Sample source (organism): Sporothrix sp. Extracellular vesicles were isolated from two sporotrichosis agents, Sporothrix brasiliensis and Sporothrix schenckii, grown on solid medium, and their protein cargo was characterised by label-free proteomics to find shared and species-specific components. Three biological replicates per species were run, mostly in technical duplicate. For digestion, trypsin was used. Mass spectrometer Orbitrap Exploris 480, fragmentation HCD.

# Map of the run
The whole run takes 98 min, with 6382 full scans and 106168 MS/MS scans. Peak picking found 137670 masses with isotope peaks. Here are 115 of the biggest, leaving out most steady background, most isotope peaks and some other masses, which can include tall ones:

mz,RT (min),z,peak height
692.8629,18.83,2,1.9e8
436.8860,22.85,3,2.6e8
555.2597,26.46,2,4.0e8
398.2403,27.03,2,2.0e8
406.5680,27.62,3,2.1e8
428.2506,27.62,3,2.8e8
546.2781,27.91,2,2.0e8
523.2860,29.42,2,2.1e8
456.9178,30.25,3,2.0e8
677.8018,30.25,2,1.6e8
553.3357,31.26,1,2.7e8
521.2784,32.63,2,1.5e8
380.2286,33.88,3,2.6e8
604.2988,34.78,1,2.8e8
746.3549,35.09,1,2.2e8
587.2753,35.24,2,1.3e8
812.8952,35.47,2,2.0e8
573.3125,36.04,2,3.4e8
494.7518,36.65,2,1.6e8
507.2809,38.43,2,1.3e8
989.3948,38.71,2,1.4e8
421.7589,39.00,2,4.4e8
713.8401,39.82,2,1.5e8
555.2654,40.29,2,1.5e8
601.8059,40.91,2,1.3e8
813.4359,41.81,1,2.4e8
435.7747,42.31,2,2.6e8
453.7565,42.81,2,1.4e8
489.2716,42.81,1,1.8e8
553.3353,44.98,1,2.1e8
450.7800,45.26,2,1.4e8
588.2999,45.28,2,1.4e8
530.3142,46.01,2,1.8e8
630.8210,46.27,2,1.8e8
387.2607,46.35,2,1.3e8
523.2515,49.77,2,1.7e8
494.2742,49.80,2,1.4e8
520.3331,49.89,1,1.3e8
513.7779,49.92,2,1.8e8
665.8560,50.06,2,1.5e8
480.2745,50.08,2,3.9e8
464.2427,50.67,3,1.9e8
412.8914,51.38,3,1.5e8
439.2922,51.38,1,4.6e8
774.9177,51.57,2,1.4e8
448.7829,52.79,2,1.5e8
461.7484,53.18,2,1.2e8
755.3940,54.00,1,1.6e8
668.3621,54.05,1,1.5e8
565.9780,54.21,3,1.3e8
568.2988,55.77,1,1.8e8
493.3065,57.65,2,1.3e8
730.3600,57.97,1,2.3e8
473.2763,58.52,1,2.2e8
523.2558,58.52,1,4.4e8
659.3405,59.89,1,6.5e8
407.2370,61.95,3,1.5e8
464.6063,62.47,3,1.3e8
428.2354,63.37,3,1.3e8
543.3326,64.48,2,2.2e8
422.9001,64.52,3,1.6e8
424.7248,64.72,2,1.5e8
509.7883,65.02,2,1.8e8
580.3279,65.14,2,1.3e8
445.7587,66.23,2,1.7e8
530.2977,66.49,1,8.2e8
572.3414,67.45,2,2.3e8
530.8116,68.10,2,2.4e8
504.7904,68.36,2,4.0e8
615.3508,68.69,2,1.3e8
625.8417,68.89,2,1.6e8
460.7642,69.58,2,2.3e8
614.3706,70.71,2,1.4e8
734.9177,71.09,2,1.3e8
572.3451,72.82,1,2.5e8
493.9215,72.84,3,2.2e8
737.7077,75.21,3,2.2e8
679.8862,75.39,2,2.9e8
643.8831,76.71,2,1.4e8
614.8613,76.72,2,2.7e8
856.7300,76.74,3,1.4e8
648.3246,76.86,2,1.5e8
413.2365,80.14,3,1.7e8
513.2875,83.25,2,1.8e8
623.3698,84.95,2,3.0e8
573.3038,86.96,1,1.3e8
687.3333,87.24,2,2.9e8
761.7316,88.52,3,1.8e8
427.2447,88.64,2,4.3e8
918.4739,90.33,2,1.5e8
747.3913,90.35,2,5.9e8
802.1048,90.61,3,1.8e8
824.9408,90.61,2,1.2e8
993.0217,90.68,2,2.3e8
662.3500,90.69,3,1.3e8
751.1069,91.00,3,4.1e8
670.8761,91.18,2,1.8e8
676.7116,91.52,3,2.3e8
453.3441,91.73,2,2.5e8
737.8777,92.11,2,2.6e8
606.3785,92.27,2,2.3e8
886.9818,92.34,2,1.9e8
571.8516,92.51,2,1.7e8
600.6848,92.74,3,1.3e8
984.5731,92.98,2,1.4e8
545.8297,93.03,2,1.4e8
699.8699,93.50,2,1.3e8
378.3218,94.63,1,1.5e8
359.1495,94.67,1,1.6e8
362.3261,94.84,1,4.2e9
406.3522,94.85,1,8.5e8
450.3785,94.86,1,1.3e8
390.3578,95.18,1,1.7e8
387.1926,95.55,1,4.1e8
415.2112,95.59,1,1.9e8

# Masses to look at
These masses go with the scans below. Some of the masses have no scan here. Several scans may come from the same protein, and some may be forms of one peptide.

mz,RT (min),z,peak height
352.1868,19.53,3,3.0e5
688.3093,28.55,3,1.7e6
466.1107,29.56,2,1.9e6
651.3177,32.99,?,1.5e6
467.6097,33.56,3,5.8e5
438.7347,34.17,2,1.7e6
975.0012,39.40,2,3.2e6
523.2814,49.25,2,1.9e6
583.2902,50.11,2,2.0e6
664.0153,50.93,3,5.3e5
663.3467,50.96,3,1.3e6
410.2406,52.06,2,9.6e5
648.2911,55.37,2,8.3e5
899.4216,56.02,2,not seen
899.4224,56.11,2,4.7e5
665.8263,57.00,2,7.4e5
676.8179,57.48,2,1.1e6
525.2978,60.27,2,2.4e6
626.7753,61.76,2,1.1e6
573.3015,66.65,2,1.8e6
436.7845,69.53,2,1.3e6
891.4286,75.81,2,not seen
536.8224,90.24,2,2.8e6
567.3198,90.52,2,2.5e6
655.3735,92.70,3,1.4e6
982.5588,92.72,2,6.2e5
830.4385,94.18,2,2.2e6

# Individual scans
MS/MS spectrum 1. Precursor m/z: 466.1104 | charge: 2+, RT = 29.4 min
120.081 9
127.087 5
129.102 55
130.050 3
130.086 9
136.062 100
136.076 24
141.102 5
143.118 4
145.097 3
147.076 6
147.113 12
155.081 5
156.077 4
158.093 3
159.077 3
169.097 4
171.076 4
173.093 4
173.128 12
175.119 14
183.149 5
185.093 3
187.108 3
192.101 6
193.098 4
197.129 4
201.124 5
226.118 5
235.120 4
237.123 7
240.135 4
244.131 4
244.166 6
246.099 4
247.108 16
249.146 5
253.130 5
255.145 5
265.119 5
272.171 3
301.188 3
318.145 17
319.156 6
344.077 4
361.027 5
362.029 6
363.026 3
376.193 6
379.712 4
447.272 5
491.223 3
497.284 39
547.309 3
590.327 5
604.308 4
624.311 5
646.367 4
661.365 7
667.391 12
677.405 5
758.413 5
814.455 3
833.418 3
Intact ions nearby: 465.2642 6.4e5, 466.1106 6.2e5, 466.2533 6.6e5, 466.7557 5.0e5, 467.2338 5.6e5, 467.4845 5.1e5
What each peak is: none
Proposed peptide: no confident match

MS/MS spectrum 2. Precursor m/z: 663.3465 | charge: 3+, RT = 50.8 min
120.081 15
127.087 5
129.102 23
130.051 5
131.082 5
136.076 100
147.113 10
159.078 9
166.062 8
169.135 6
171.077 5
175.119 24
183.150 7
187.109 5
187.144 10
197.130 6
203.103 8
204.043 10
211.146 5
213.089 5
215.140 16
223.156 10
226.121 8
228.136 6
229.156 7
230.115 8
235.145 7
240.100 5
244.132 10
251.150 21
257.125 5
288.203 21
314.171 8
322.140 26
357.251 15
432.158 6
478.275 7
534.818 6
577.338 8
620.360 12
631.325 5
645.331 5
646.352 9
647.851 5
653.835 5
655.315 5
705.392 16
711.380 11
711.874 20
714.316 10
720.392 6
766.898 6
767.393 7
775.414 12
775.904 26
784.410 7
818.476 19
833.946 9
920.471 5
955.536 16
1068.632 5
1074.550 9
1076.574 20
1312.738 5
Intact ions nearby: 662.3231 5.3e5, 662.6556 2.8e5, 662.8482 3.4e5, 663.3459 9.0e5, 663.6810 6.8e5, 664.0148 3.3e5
What each peak is: y1 (175.119), y5 (577.338), y6 (705.392), y7 (818.476), y8 (955.536), y8 2+ (478.275), y9 (1068.632), y9 2+ (534.818), y12 2+ (720.392), y13 2+ (784.410), y14 2+ (833.946), b2 (159.078), b3 (322.140), y11-NH3 2+ (647.851), y12-H2O 2+ (711.380), y12-NH3 2+ (711.874), y13-H2O 2+ (775.414), y13-NH3 2+ (775.904), a2 (131.082), int(TT) (203.103), int(LH-CO) (223.156), int(VQ) (228.136), int(QT) (230.115), int(LH) (251.150), int(QQ) (257.125), imm Y (136.076)
Proposed peptide: TGYVQQQDLHLQTTTVR, probability 99%
Protein: Multidrug resistance protein (CDR1, A0ABP0DS78, Sporothrix epigloea)

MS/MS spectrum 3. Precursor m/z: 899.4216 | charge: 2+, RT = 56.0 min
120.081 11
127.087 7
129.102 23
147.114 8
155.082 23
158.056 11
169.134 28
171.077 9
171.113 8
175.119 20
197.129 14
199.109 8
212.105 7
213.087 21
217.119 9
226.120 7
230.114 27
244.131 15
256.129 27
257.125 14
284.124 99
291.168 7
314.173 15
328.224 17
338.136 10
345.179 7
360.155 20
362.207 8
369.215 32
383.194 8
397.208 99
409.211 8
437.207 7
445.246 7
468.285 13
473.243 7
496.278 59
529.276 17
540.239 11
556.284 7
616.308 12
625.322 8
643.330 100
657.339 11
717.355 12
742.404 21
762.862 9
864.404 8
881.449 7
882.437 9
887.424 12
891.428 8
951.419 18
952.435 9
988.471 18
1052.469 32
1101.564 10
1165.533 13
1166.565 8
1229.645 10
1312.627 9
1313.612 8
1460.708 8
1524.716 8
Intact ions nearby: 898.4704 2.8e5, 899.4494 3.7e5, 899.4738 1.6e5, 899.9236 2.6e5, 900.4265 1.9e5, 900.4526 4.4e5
What each peak is: y1 (175.119), y4 (529.276), y5 (616.308), y6 (717.355), y7 (864.404), y8 (951.419), y9 (1052.469), y10 (1165.533), y11 (1312.627), y13 (1524.716), y13 2+ (762.862), y8-CH4SO (887.424), y9-CH4SO (988.471), y10-CH4SO (1101.564), y13-CH4SO (1460.708), b2-H2O (155.082), b3-H2O (256.129), imm F (120.081)
Proposed peptide: ATTPDFLTSM[Oxidation]TSPQER, probability 99%
Protein: Multidrug resistance protein (CDR1, A0ABP0DS78, Sporothrix epigloea)

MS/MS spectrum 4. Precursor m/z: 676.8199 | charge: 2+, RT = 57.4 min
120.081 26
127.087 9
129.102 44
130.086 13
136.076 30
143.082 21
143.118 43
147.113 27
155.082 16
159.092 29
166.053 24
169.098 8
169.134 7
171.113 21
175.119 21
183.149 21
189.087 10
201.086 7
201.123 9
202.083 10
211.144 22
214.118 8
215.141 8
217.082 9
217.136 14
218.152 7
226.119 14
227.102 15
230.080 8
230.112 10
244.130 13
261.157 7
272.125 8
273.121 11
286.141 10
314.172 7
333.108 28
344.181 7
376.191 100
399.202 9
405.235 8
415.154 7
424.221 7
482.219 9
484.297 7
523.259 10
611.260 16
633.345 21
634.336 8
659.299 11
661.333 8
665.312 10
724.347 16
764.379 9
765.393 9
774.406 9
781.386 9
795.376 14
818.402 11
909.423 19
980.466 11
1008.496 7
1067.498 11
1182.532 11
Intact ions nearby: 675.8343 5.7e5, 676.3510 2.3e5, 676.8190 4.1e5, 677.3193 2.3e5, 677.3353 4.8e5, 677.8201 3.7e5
What each peak is: y1 (175.119), y3 (482.219), y4 (611.260), y5 (724.347), y6 (795.376), y7 (909.423), y8 (980.466), y9 (1067.498), y10 (1182.532), b2 (171.113), b3 (286.141), a2 (143.118), int(SAN) (273.121), int(AIE) (314.172), imm F (120.081)
Proposed peptide: GLDSANAIEFC[Carbamidomethyl]R, probability 99%
Protein: a variant or close relative of Multidrug resistance protein (CDR1, A0ABP0DS78, Sporothrix epigloea)

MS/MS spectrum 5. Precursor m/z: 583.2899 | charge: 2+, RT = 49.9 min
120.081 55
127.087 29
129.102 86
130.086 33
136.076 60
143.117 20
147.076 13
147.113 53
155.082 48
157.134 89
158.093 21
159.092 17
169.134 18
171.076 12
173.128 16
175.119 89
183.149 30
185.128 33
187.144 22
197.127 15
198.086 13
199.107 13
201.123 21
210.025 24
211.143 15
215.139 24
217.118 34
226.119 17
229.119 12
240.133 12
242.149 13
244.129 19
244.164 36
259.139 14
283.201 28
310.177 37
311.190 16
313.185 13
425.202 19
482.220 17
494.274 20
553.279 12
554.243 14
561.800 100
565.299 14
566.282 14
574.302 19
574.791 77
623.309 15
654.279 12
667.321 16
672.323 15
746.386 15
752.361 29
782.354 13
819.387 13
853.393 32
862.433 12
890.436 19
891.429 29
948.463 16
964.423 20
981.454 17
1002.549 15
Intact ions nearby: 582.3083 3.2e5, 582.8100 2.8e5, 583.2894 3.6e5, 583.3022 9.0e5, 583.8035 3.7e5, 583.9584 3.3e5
What each peak is: y1 (147.113), y2 (310.177), y3 (425.202), y4 (554.243), y5 (667.321), y6 (782.354), y7 (853.393), y8 (981.454), b2 (185.128), b3 (313.185), y1-H2O (129.102), y1-NH3 (130.086), y8-NH3 (964.423), b5-NH3 (482.220), a2 (157.134), imm Y (136.076)
Proposed peptide: ALQADIEDYK, probability 99%
Protein: Multidrug resistance protein (CDR1, A0ABP0DS78, Sporothrix epigloea)

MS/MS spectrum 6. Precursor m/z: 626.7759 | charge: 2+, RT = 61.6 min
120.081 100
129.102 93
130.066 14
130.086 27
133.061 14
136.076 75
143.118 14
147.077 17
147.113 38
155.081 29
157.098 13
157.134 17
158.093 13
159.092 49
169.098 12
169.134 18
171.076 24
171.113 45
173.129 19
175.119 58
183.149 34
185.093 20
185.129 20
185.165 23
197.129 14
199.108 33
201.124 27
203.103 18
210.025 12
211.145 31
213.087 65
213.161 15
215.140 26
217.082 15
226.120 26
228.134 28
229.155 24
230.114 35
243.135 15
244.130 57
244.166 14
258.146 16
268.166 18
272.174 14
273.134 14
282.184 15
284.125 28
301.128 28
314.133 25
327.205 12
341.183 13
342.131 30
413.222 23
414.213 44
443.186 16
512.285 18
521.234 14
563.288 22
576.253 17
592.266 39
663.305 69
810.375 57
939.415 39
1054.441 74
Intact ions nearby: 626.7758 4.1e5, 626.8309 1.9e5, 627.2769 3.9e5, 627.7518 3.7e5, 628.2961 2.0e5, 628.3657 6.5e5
What each peak is: y1 (175.119), y3 (521.234), y4 (592.266), y5 (663.305), y6 (810.375), y7 (939.415), y8 (1054.441), y9 2+ (576.253), b2 (199.108), b3 (314.133), y1-NH3 (158.093), a2 (171.113), int(PDE) (342.131), imm F (120.081), imm W (159.092)
Proposed peptide: TPDEFAAC[Carbamidomethyl]WR, probability 99%
Protein: Multidrug resistance protein (CDR1, A0ABP0DS78, Sporothrix epigloea)

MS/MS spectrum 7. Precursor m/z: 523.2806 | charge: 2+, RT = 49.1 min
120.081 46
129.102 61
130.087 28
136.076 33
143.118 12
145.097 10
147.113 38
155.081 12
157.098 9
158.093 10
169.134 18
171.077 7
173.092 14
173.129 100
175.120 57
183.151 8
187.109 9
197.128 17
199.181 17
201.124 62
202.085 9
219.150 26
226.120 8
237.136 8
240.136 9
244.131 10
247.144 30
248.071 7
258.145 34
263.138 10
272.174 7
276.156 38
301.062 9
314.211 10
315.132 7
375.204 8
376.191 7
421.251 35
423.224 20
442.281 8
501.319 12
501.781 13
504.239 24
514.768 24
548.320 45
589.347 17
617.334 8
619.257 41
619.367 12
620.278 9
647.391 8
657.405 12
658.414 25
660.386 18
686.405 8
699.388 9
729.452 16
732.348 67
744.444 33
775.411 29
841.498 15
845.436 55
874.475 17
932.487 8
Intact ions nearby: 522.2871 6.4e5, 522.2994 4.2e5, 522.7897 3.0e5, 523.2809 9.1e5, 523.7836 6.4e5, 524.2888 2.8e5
What each peak is: y1 (175.120), y3 (375.204), y5 (617.334), y6 (732.348), y7 (845.436), y7 2+ (423.224), y8 (932.487), b2 (201.124), b3 (314.211), y1-NH3 (158.093), a2 (173.129), prec-NH3 2+ (514.768)
Proposed peptide: LSLDELAER, probability 60%; else anything else, probability 40%
Protein: Siderochrome-iron transporter (SEPCBS119000_002238, A0ABP0DI92, Sporothrix epigloea), if the peptide is right

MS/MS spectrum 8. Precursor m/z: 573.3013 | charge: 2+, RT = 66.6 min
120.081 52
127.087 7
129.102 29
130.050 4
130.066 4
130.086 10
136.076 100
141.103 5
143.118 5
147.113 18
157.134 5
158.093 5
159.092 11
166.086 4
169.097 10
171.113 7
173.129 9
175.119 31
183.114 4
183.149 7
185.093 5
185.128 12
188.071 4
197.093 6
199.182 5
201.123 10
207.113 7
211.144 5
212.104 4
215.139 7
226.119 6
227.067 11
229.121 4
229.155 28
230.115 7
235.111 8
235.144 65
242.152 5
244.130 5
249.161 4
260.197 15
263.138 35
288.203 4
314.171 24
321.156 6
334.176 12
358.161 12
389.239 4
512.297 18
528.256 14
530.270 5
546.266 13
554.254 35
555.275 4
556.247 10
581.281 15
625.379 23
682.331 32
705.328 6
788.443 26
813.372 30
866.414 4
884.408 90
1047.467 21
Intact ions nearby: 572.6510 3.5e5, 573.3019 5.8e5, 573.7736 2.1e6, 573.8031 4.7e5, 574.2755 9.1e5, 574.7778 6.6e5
What each peak is: y1 (175.119), y2 (288.203), y4 (512.297), y5 (625.379), y6 (788.443), b1 (130.050), b3 (358.161), y1-NH3 (158.093), b2-H2O (227.067), imm Y (136.076)
Proposed peptide: [Acetyl]-SDLYLSHLR, probability 90%; else [Acetyl]-SDLYLSHIR, probability 10%
Protein: Alkyl transferase (RER2, A0ABP0AX81, Sporothrix eucalyptigena)
Further peaks fit a co-eluting peptide: VYAMTGWYR (2+), giving b2 (263.138), b3 (334.176), y4 (581.281), y5 (682.331), y6 (813.372), y7 (884.408), y8 (1047.467)

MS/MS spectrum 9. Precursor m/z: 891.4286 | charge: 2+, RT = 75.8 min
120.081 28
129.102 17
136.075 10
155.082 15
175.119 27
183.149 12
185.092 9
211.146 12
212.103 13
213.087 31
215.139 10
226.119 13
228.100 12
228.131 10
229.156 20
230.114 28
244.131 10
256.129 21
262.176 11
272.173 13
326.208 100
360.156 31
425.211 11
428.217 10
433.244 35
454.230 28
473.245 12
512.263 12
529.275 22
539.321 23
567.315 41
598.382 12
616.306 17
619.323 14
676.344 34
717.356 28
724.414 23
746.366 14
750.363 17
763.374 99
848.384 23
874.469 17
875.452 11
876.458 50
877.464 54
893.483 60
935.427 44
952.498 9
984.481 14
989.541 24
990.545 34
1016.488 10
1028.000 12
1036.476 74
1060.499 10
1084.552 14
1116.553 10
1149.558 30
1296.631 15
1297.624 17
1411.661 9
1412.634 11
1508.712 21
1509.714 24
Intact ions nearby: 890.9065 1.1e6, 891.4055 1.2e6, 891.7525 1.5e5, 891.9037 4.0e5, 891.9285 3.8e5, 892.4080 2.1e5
Compared with scan 3, the neutral mass is about 15.99 Da lighter. Recurring here: that scan's y1, y4, y5 and y6. Moved by the same mass: scan 3's y8 to 935.427, y9 to 1036.476, y10 to 1149.558, y11 to 1296.631, y13 to 1508.712.
What each peak is: y1 (175.119), y4 (529.275), y5 (616.306), y6 (717.356), y8 (935.427), y9 (1036.476), y10 (1149.558), y11 (1296.631), y12 (1411.661), y13 (1508.712), b7 (746.366), b2-H2O (155.082), b3-H2O (256.129), int(PDF) (360.156), imm F (120.081), y11 isotope (1297.624), y13 isotope (1509.714)
Proposed peptide: ATTPDFLTSMTSPQER, probability 99%
Protein: Multidrug resistance protein (CDR1, A0ABP0DS78, Sporothrix epigloea)

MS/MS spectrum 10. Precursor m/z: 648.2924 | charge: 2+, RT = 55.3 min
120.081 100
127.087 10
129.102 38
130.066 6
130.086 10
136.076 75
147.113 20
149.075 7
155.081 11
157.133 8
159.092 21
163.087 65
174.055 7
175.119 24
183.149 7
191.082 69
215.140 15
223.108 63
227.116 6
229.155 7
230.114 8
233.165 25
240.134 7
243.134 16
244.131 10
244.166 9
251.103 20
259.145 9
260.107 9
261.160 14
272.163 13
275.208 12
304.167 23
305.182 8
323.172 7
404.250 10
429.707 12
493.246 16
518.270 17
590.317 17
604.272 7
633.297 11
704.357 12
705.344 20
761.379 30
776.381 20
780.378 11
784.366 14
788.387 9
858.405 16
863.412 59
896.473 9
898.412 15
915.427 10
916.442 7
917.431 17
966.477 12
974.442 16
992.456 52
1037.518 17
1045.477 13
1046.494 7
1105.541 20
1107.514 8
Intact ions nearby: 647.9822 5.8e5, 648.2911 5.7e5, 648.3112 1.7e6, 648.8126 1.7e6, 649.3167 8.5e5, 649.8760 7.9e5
What each peak is: y1 (147.113), y3 (305.182), y5 (493.246), y7 (784.366), y8 (898.412), y9 (1045.477), b2 (251.103), y1-H2O (129.102), y1-NH3 (130.086), y6-NH3 (604.272), a2 (223.108), imm F (120.081), imm Y (136.076)
Proposed peptide: SYFNYQGMSAK, probability 90%
Protein: a variant or close relative of Multidrug resistance protein (CDR1, A0ABP0DS78, Sporothrix epigloea)

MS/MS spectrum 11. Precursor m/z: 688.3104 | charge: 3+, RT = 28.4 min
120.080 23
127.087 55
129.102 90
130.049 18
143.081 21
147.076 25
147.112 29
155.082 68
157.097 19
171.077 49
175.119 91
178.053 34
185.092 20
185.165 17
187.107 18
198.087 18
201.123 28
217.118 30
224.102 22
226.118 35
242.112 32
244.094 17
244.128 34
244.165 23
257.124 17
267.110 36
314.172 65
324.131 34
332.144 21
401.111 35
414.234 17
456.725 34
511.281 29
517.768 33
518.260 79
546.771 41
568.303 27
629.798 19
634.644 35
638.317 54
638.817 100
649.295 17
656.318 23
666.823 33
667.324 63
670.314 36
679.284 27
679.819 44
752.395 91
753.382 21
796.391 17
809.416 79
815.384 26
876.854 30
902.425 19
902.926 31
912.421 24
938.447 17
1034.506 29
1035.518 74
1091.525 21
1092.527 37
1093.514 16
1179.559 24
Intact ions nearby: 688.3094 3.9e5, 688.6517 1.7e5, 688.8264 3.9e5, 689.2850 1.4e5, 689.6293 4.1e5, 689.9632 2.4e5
What each peak is: none
Proposed peptide: no confident match

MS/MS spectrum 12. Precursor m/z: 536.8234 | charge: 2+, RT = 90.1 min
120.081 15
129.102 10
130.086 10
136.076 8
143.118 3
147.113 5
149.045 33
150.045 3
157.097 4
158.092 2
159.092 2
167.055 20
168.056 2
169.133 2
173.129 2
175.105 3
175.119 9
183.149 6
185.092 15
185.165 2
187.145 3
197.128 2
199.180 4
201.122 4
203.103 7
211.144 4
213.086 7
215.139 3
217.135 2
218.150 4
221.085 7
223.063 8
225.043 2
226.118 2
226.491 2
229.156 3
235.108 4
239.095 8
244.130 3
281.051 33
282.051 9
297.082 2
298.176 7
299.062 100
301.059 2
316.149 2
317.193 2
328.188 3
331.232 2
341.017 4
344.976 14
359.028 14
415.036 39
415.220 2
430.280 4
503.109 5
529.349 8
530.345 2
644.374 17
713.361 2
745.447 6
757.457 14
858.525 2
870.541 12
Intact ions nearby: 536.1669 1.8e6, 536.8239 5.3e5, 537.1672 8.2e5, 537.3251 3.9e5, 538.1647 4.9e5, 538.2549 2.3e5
What each peak is: y1 (175.119), y3 (317.193), y4 (430.280), y5 (529.349), y6 (644.374), y7 (757.457), y8 (870.541), b2 (203.103), y1-NH3 (158.092), b2-H2O (185.092), b3-H2O (298.176), a2 (175.105)
Proposed peptide: TTLLDVLAAR, probability 99%
Protein: a variant or close relative of Multidrug resistance protein (CDR1, A0ABP0DS78, Sporothrix epigloea)

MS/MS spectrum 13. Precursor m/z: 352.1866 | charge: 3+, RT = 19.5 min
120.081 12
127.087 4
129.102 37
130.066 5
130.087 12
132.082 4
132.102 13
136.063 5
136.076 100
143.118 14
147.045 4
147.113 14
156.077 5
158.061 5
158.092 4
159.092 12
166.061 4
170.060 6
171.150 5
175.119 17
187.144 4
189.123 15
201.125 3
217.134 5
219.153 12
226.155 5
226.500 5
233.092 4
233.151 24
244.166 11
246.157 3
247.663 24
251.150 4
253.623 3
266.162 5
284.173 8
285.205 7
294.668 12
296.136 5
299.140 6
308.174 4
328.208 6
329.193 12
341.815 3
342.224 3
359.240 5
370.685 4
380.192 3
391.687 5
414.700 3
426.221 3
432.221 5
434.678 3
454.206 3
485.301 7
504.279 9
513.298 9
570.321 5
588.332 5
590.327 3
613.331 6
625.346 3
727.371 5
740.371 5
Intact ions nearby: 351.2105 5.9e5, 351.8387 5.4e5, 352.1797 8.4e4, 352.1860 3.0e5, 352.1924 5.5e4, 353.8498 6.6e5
What each peak is: y1 (175.119), y2 (246.157), y3 (359.240), y5 (625.346), y6 (740.371), y6 2+ (370.685), b2 2+ (158.092), y7-NH3 2+ (426.221), imm W (159.092)
Proposed peptide: WKDEHLAR, probability 90%
Protein: Carboxy-cis,cis-muconate cyclase (SEUCBS140593_005108, A0ABP0BVM8, Sporothrix eucalyptigena)

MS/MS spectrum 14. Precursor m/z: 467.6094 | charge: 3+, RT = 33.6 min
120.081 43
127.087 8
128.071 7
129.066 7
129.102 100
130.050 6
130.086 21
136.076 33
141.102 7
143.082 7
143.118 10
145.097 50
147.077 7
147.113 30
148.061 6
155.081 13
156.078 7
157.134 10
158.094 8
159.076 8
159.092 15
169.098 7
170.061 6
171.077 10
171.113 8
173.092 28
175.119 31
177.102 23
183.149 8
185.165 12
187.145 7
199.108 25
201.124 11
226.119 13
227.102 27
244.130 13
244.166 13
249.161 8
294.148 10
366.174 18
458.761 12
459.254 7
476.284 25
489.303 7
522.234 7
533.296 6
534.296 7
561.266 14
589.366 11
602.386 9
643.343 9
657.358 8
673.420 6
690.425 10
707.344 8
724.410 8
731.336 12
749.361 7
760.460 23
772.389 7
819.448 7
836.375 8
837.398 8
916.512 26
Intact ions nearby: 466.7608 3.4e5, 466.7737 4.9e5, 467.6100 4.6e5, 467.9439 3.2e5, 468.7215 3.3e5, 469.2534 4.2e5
What each peak is: y1 (175.119), y4 (476.284), y5 (589.366), y6 (690.425), y7 (819.448), y8 (916.512), y8 2+ (458.761), y1-NH3 (158.094), y4-NH3 (459.254)
Proposed peptide: KLDKPETLSTIR, probability 90%
Protein: Alkyl transferase (RER2, A0ABP0AX81, Sporothrix eucalyptigena)

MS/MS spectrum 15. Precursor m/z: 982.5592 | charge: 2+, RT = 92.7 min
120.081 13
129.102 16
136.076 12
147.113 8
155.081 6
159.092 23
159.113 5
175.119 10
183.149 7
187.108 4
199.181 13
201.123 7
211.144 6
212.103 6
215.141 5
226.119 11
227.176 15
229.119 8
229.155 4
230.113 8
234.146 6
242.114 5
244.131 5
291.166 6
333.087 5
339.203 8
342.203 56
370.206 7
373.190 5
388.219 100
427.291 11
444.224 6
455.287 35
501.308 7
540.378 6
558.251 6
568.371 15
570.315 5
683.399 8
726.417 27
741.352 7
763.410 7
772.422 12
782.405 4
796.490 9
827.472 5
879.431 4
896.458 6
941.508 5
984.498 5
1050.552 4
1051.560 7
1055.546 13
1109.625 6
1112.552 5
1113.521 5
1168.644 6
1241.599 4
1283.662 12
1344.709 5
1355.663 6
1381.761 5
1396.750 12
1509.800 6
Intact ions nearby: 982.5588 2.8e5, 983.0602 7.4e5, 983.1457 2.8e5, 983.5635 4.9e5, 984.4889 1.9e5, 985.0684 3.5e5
What each peak is: y1 (147.113), y2 (234.146), y3 (291.166), y4 (388.219), y5 (501.308), y7 (726.417), y8 (827.472), y9 (941.508), y10 (1055.546), y11 (1168.644), y12 (1283.662), y13 (1396.750), y14 (1509.800), b2 (227.176), b3 (342.203), b4 (455.287), b5 (568.371), b7 (796.490), y1-H2O (129.102), y4-H2O (370.206), a2 (199.181), a4 (427.291), a5 (540.378), int(PG) (155.081), int(IP-CO) (183.149), int(LD-CO) (201.123), int(IP) (211.144), int(PQ) (226.119), int(LD) (229.119), int(PGS) (242.114), int(PQI) (339.203)
Proposed peptide: ILDLLLDINNTPQIPGSK, probability 99%
Protein: Uncharacterized protein (SEUCBS140593_006110, A0ABP0C369, Sporothrix eucalyptigena)

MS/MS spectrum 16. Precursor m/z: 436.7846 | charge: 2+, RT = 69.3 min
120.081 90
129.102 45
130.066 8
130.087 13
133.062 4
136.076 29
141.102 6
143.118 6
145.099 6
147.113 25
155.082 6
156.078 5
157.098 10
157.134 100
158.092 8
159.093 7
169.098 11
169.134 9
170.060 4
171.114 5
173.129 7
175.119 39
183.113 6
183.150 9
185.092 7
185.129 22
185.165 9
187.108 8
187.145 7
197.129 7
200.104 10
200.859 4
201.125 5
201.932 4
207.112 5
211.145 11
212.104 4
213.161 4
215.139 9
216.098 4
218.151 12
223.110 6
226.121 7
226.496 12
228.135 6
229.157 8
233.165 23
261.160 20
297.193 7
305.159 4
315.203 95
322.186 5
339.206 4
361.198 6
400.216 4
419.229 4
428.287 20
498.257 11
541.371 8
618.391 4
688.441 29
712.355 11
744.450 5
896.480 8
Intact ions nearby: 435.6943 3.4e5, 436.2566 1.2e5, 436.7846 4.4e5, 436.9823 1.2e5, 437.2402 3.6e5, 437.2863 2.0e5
What each peak is: y1 (147.113), y2 (218.151), y3 (315.203), y4 (428.287), y5 (541.371), y6 (688.441), b2 (185.129), y1-H2O (129.102), y1-NH3 (130.087), y2-NH3 (201.125), y3-H2O (297.193), a2 (157.134), int(PA-CO) (141.102), int(PA) (169.098), int(LP-CO) (183.150), int(LP) (211.145), int(IF-CO) (233.165), int(IF) (261.160), imm F (120.081)
Proposed peptide: AIFLLPAK, probability 99%
Protein: Carboxy-cis,cis-muconate cyclase (SEUCBS140593_005108, A0ABP0BVM8, Sporothrix eucalyptigena)

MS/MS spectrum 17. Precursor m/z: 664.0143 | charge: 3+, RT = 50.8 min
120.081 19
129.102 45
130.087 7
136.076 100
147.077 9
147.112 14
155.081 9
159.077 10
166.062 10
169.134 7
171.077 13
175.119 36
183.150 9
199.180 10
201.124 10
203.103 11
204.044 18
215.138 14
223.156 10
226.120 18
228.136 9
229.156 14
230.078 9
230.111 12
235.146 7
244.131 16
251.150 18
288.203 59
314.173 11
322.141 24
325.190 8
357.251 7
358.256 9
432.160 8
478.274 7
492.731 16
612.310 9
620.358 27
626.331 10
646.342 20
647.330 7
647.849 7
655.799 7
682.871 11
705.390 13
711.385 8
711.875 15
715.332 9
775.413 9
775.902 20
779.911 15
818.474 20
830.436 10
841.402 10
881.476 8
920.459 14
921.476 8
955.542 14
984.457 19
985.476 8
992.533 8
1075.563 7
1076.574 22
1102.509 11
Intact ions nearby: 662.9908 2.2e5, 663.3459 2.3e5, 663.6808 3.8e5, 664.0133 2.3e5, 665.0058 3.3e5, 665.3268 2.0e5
What each peak is: y1 (175.119), y6 (705.390), y7 (818.474), y8 (955.542), y8 2+ (478.274), b2 (159.077), b3 (322.141), y11-NH3 2+ (647.849), y12-H2O 2+ (711.385), y12-NH3 2+ (711.875), y13-H2O 2+ (775.413), y13-NH3 2+ (775.902), imm Y (136.076)
Proposed peptide: TGYVQQQDLHLQTTTVR selected as M+2, probability 85%; else anything else, probability 15%
Protein: Multidrug resistance protein (CDR1, A0ABP0DS78, Sporothrix epigloea)

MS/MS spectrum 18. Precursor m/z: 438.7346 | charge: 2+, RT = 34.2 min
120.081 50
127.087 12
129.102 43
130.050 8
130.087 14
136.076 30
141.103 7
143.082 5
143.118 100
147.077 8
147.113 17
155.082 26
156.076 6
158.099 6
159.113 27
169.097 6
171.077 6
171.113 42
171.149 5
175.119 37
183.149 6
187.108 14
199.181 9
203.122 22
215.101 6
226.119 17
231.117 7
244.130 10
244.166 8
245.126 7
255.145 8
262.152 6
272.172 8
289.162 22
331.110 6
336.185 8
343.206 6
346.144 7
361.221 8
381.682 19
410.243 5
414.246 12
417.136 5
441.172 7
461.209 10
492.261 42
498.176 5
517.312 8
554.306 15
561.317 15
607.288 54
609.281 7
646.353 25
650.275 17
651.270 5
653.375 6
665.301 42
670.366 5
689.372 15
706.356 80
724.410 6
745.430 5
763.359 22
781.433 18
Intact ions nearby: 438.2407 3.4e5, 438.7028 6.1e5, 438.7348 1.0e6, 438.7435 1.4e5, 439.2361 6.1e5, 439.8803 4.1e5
What each peak is: y1 (175.119), y2 (262.152), y3 (361.221), y4 (492.261), y5 (607.288), y6 (706.356), b2 (171.113), y2-NH3 (245.126), y3-H2O (343.206), a2 (143.118), int(VDM) (346.144)
Proposed peptide: AVVDMVSR, probability 98%
Protein: Multidrug resistance protein (CDR1, A0ABP0DS78, Sporothrix epigloea)

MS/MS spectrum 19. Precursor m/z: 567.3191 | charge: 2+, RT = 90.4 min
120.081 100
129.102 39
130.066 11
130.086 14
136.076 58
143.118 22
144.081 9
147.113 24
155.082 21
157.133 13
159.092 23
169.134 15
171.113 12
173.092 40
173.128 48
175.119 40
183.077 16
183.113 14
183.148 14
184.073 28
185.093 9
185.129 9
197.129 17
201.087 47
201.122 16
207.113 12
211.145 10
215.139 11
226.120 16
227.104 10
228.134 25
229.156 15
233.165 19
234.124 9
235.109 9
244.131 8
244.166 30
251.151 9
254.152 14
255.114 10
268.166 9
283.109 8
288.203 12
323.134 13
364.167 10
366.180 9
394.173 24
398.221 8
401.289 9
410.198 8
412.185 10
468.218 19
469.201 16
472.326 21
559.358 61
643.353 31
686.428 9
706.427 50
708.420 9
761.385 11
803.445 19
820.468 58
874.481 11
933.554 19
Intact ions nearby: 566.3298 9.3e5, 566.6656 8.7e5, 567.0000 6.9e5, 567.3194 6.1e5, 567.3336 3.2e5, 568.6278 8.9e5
What each peak is: y1 (175.119), y2 (288.203), y3 (401.289), y4 (472.326), y5 (559.358), y6 (706.427), y7 (820.468), y8 (933.554), b2 (201.087), y7-NH3 (803.445), b2-H2O (183.077), a2 (173.092), imm F (120.081)
Proposed peptide: EALNFSALLR, probability 99%
Protein: Multidrug resistance protein (CDR1, A0ABP0DS78, Sporothrix epigloea)

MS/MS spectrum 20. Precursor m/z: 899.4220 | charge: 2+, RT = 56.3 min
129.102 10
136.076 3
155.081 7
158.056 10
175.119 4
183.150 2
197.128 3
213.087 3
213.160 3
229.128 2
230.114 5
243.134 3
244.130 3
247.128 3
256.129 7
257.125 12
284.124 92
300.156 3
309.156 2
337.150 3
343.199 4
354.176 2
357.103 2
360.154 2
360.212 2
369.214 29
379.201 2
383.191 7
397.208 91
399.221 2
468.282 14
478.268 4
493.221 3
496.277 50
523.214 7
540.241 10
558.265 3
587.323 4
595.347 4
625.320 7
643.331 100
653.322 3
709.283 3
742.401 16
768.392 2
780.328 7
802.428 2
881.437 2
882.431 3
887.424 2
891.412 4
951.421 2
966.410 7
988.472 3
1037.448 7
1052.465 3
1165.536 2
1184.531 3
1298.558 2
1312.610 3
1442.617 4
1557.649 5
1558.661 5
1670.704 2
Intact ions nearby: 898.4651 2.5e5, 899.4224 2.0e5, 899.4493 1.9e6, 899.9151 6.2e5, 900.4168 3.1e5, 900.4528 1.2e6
The same precursor as scan 3 and at about the same time. The peaks in common include that scan's y1, y8, y9, y10 and y11.
What each peak is: y1 (175.119), y8 (951.421), y9 (1052.465), y10 (1165.536), y11 (1312.610), y8-CH4SO (887.424), y9-CH4SO (988.472), b2-H2O (155.081), b3-H2O (256.129)
Proposed peptide: ATTPDFLTSM[Oxidation]TSPQER, probability 90%
Protein: Multidrug resistance protein (CDR1, A0ABP0DS78, Sporothrix epigloea)

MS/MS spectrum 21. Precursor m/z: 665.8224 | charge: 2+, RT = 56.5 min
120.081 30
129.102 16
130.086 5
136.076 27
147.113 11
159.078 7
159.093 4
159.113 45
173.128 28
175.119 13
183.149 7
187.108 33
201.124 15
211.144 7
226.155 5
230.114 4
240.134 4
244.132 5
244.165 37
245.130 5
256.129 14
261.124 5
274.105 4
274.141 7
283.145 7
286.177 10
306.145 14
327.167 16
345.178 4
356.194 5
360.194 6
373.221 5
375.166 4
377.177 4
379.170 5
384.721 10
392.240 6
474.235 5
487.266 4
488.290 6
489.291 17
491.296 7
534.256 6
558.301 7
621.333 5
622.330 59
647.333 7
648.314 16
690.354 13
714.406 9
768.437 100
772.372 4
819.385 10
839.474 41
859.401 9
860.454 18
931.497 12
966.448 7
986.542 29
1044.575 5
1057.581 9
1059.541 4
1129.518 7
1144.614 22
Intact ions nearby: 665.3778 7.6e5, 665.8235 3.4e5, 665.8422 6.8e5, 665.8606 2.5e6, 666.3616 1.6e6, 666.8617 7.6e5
What each peak is: y1 (147.113), y5 (534.256), y6 (647.333), y8 (819.385), y9 (966.448), y10 (1129.518), b2 (201.124), y1-H2O (129.102), y1-NH3 (130.086), a2 (173.128), imm F (120.081), imm Y (136.076)
Proposed peptide: TVYFGDIGENSK selected as M+1, probability 90%
Protein: a variant or close relative of Multidrug resistance protein (CDR1, A0ABP0DS78, Sporothrix epigloea)

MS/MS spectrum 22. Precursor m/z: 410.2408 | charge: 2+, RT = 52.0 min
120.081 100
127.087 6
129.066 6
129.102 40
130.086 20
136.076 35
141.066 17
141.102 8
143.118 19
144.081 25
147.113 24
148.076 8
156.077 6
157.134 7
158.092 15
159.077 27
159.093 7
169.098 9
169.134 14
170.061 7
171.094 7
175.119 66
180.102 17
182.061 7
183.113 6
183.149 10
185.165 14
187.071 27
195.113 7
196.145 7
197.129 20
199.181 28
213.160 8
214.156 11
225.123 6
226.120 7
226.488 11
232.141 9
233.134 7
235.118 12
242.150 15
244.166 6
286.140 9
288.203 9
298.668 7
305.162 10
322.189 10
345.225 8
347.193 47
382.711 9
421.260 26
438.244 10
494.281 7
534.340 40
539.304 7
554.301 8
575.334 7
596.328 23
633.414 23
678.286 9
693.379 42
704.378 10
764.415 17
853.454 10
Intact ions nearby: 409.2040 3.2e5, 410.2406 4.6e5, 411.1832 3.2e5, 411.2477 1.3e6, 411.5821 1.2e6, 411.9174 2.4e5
What each peak is: y1 (175.119), y2 (322.189), y3 (421.260), y4 (534.340), y5 (633.414), b2 (187.071), b3 (286.140), y1-NH3 (158.092), y2-NH3 (305.162), a2 (159.077), imm F (120.081)
Proposed peptide: GEVLVFR, probability 98%
Protein: Multidrug resistance protein (CDR1, A0ABP0DS78, Sporothrix epigloea)

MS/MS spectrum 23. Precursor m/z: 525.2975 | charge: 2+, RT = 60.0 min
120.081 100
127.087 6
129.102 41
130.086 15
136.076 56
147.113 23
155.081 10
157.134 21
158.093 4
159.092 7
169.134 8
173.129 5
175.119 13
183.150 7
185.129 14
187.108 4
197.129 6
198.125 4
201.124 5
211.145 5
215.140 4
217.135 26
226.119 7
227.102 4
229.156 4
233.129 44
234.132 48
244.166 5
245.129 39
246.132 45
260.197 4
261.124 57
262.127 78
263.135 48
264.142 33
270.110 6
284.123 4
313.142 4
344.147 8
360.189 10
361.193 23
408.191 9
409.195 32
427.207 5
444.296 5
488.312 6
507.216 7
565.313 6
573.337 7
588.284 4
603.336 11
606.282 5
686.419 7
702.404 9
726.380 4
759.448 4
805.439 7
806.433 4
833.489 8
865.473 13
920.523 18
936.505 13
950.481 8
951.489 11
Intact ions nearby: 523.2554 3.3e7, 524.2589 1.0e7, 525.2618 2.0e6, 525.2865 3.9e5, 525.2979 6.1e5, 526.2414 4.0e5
What each peak is: y1 (147.113), y2 (260.197), y4 (488.312), y5 (603.336), y6 (702.404), y7 (865.473), y8 (936.505), b2 (185.129), y1-H2O (129.102), y1-NH3 (130.086), a2 (157.134), imm Y (136.076)
Proposed peptide: LAYVDEVIK, probability 50%; else IAYVDEVIK, probability 50%
Protein: Multidrug resistance protein (CDR1, A0ABP0DS78, Sporothrix epigloea)

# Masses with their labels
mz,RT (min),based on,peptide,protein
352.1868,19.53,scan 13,WKDEHLAR,"Carboxy-cis,cis-muconate cyclase (A0ABP0BVM8)"
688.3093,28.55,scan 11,unlabelled,-
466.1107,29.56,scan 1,unlabelled,-
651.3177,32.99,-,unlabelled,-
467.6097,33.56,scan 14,KLDKPETLSTIR,RER2
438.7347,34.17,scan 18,AVVDMVSR,CDR1
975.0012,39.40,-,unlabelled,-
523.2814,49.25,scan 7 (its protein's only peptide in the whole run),LSLDELAER (uncertain),"Siderochrome-iron transporter (A0ABP0DI92), if the peptide is right (rests on one peptide)"
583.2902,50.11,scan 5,ALQADIEDYK,CDR1
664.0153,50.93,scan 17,TGYVQQQDLHLQTTTVR selected as M+2,CDR1
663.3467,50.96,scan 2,TGYVQQQDLHLQTTTVR,CDR1
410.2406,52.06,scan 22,GEVLVFR,CDR1
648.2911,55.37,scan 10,SYFNYQGMSAK,a variant or close relative of CDR1
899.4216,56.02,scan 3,ATTPDFLTSM[Oxidation]TSPQER,CDR1
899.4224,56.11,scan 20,ATTPDFLTSM[Oxidation]TSPQER,CDR1
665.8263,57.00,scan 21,TVYFGDIGENSK selected as M+1,a variant or close relative of CDR1
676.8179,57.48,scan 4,GLDSANAIEFC[Carbamidomethyl]R,a variant or close relative of CDR1
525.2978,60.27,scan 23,LAYVDEVIK (I or L uncertain),CDR1
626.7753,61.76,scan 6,TPDEFAAC[Carbamidomethyl]WR,CDR1
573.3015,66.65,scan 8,[Acetyl]-SDLYLSHLR,RER2
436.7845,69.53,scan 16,AIFLLPAK,"Carboxy-cis,cis-muconate cyclase (A0ABP0BVM8)"
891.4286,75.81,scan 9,ATTPDFLTSMTSPQER,CDR1
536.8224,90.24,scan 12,TTLLDVLAAR,a variant or close relative of CDR1
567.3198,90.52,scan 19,EALNFSALLR,CDR1
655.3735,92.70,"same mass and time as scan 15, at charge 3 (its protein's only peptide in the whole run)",ILDLLLDINNTPQIPGSK,Uncharacterized protein (A0ABP0C369) (rests on one peptide)
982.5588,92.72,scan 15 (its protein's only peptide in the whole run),ILDLLLDINNTPQIPGSK,Uncharacterized protein (A0ABP0C369) (rests on one peptide)
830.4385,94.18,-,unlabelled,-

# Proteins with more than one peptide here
- Scans 2, 3, 4, 5, 6, 9, 10, 12, 17, 18, 19, 20, 21, 22 and 23: 12 peptides of Multidrug resistance protein (CDR1, A0ABP0DS78, Sporothrix epigloea) or of its close relatives.
- Scans 8 and 14: 2 peptides of Alkyl transferase (RER2, A0ABP0AX81, Sporothrix eucalyptigena). These scans cover residues 2-10 and 213-224 of its 359 residues.
- Scans 13 and 16: 2 peptides of Carboxy-cis,cis-muconate cyclase (SEUCBS140593_005108, A0ABP0BVM8, Sporothrix eucalyptigena). These scans cover residues 97-104 and 350-357 of its 376 residues.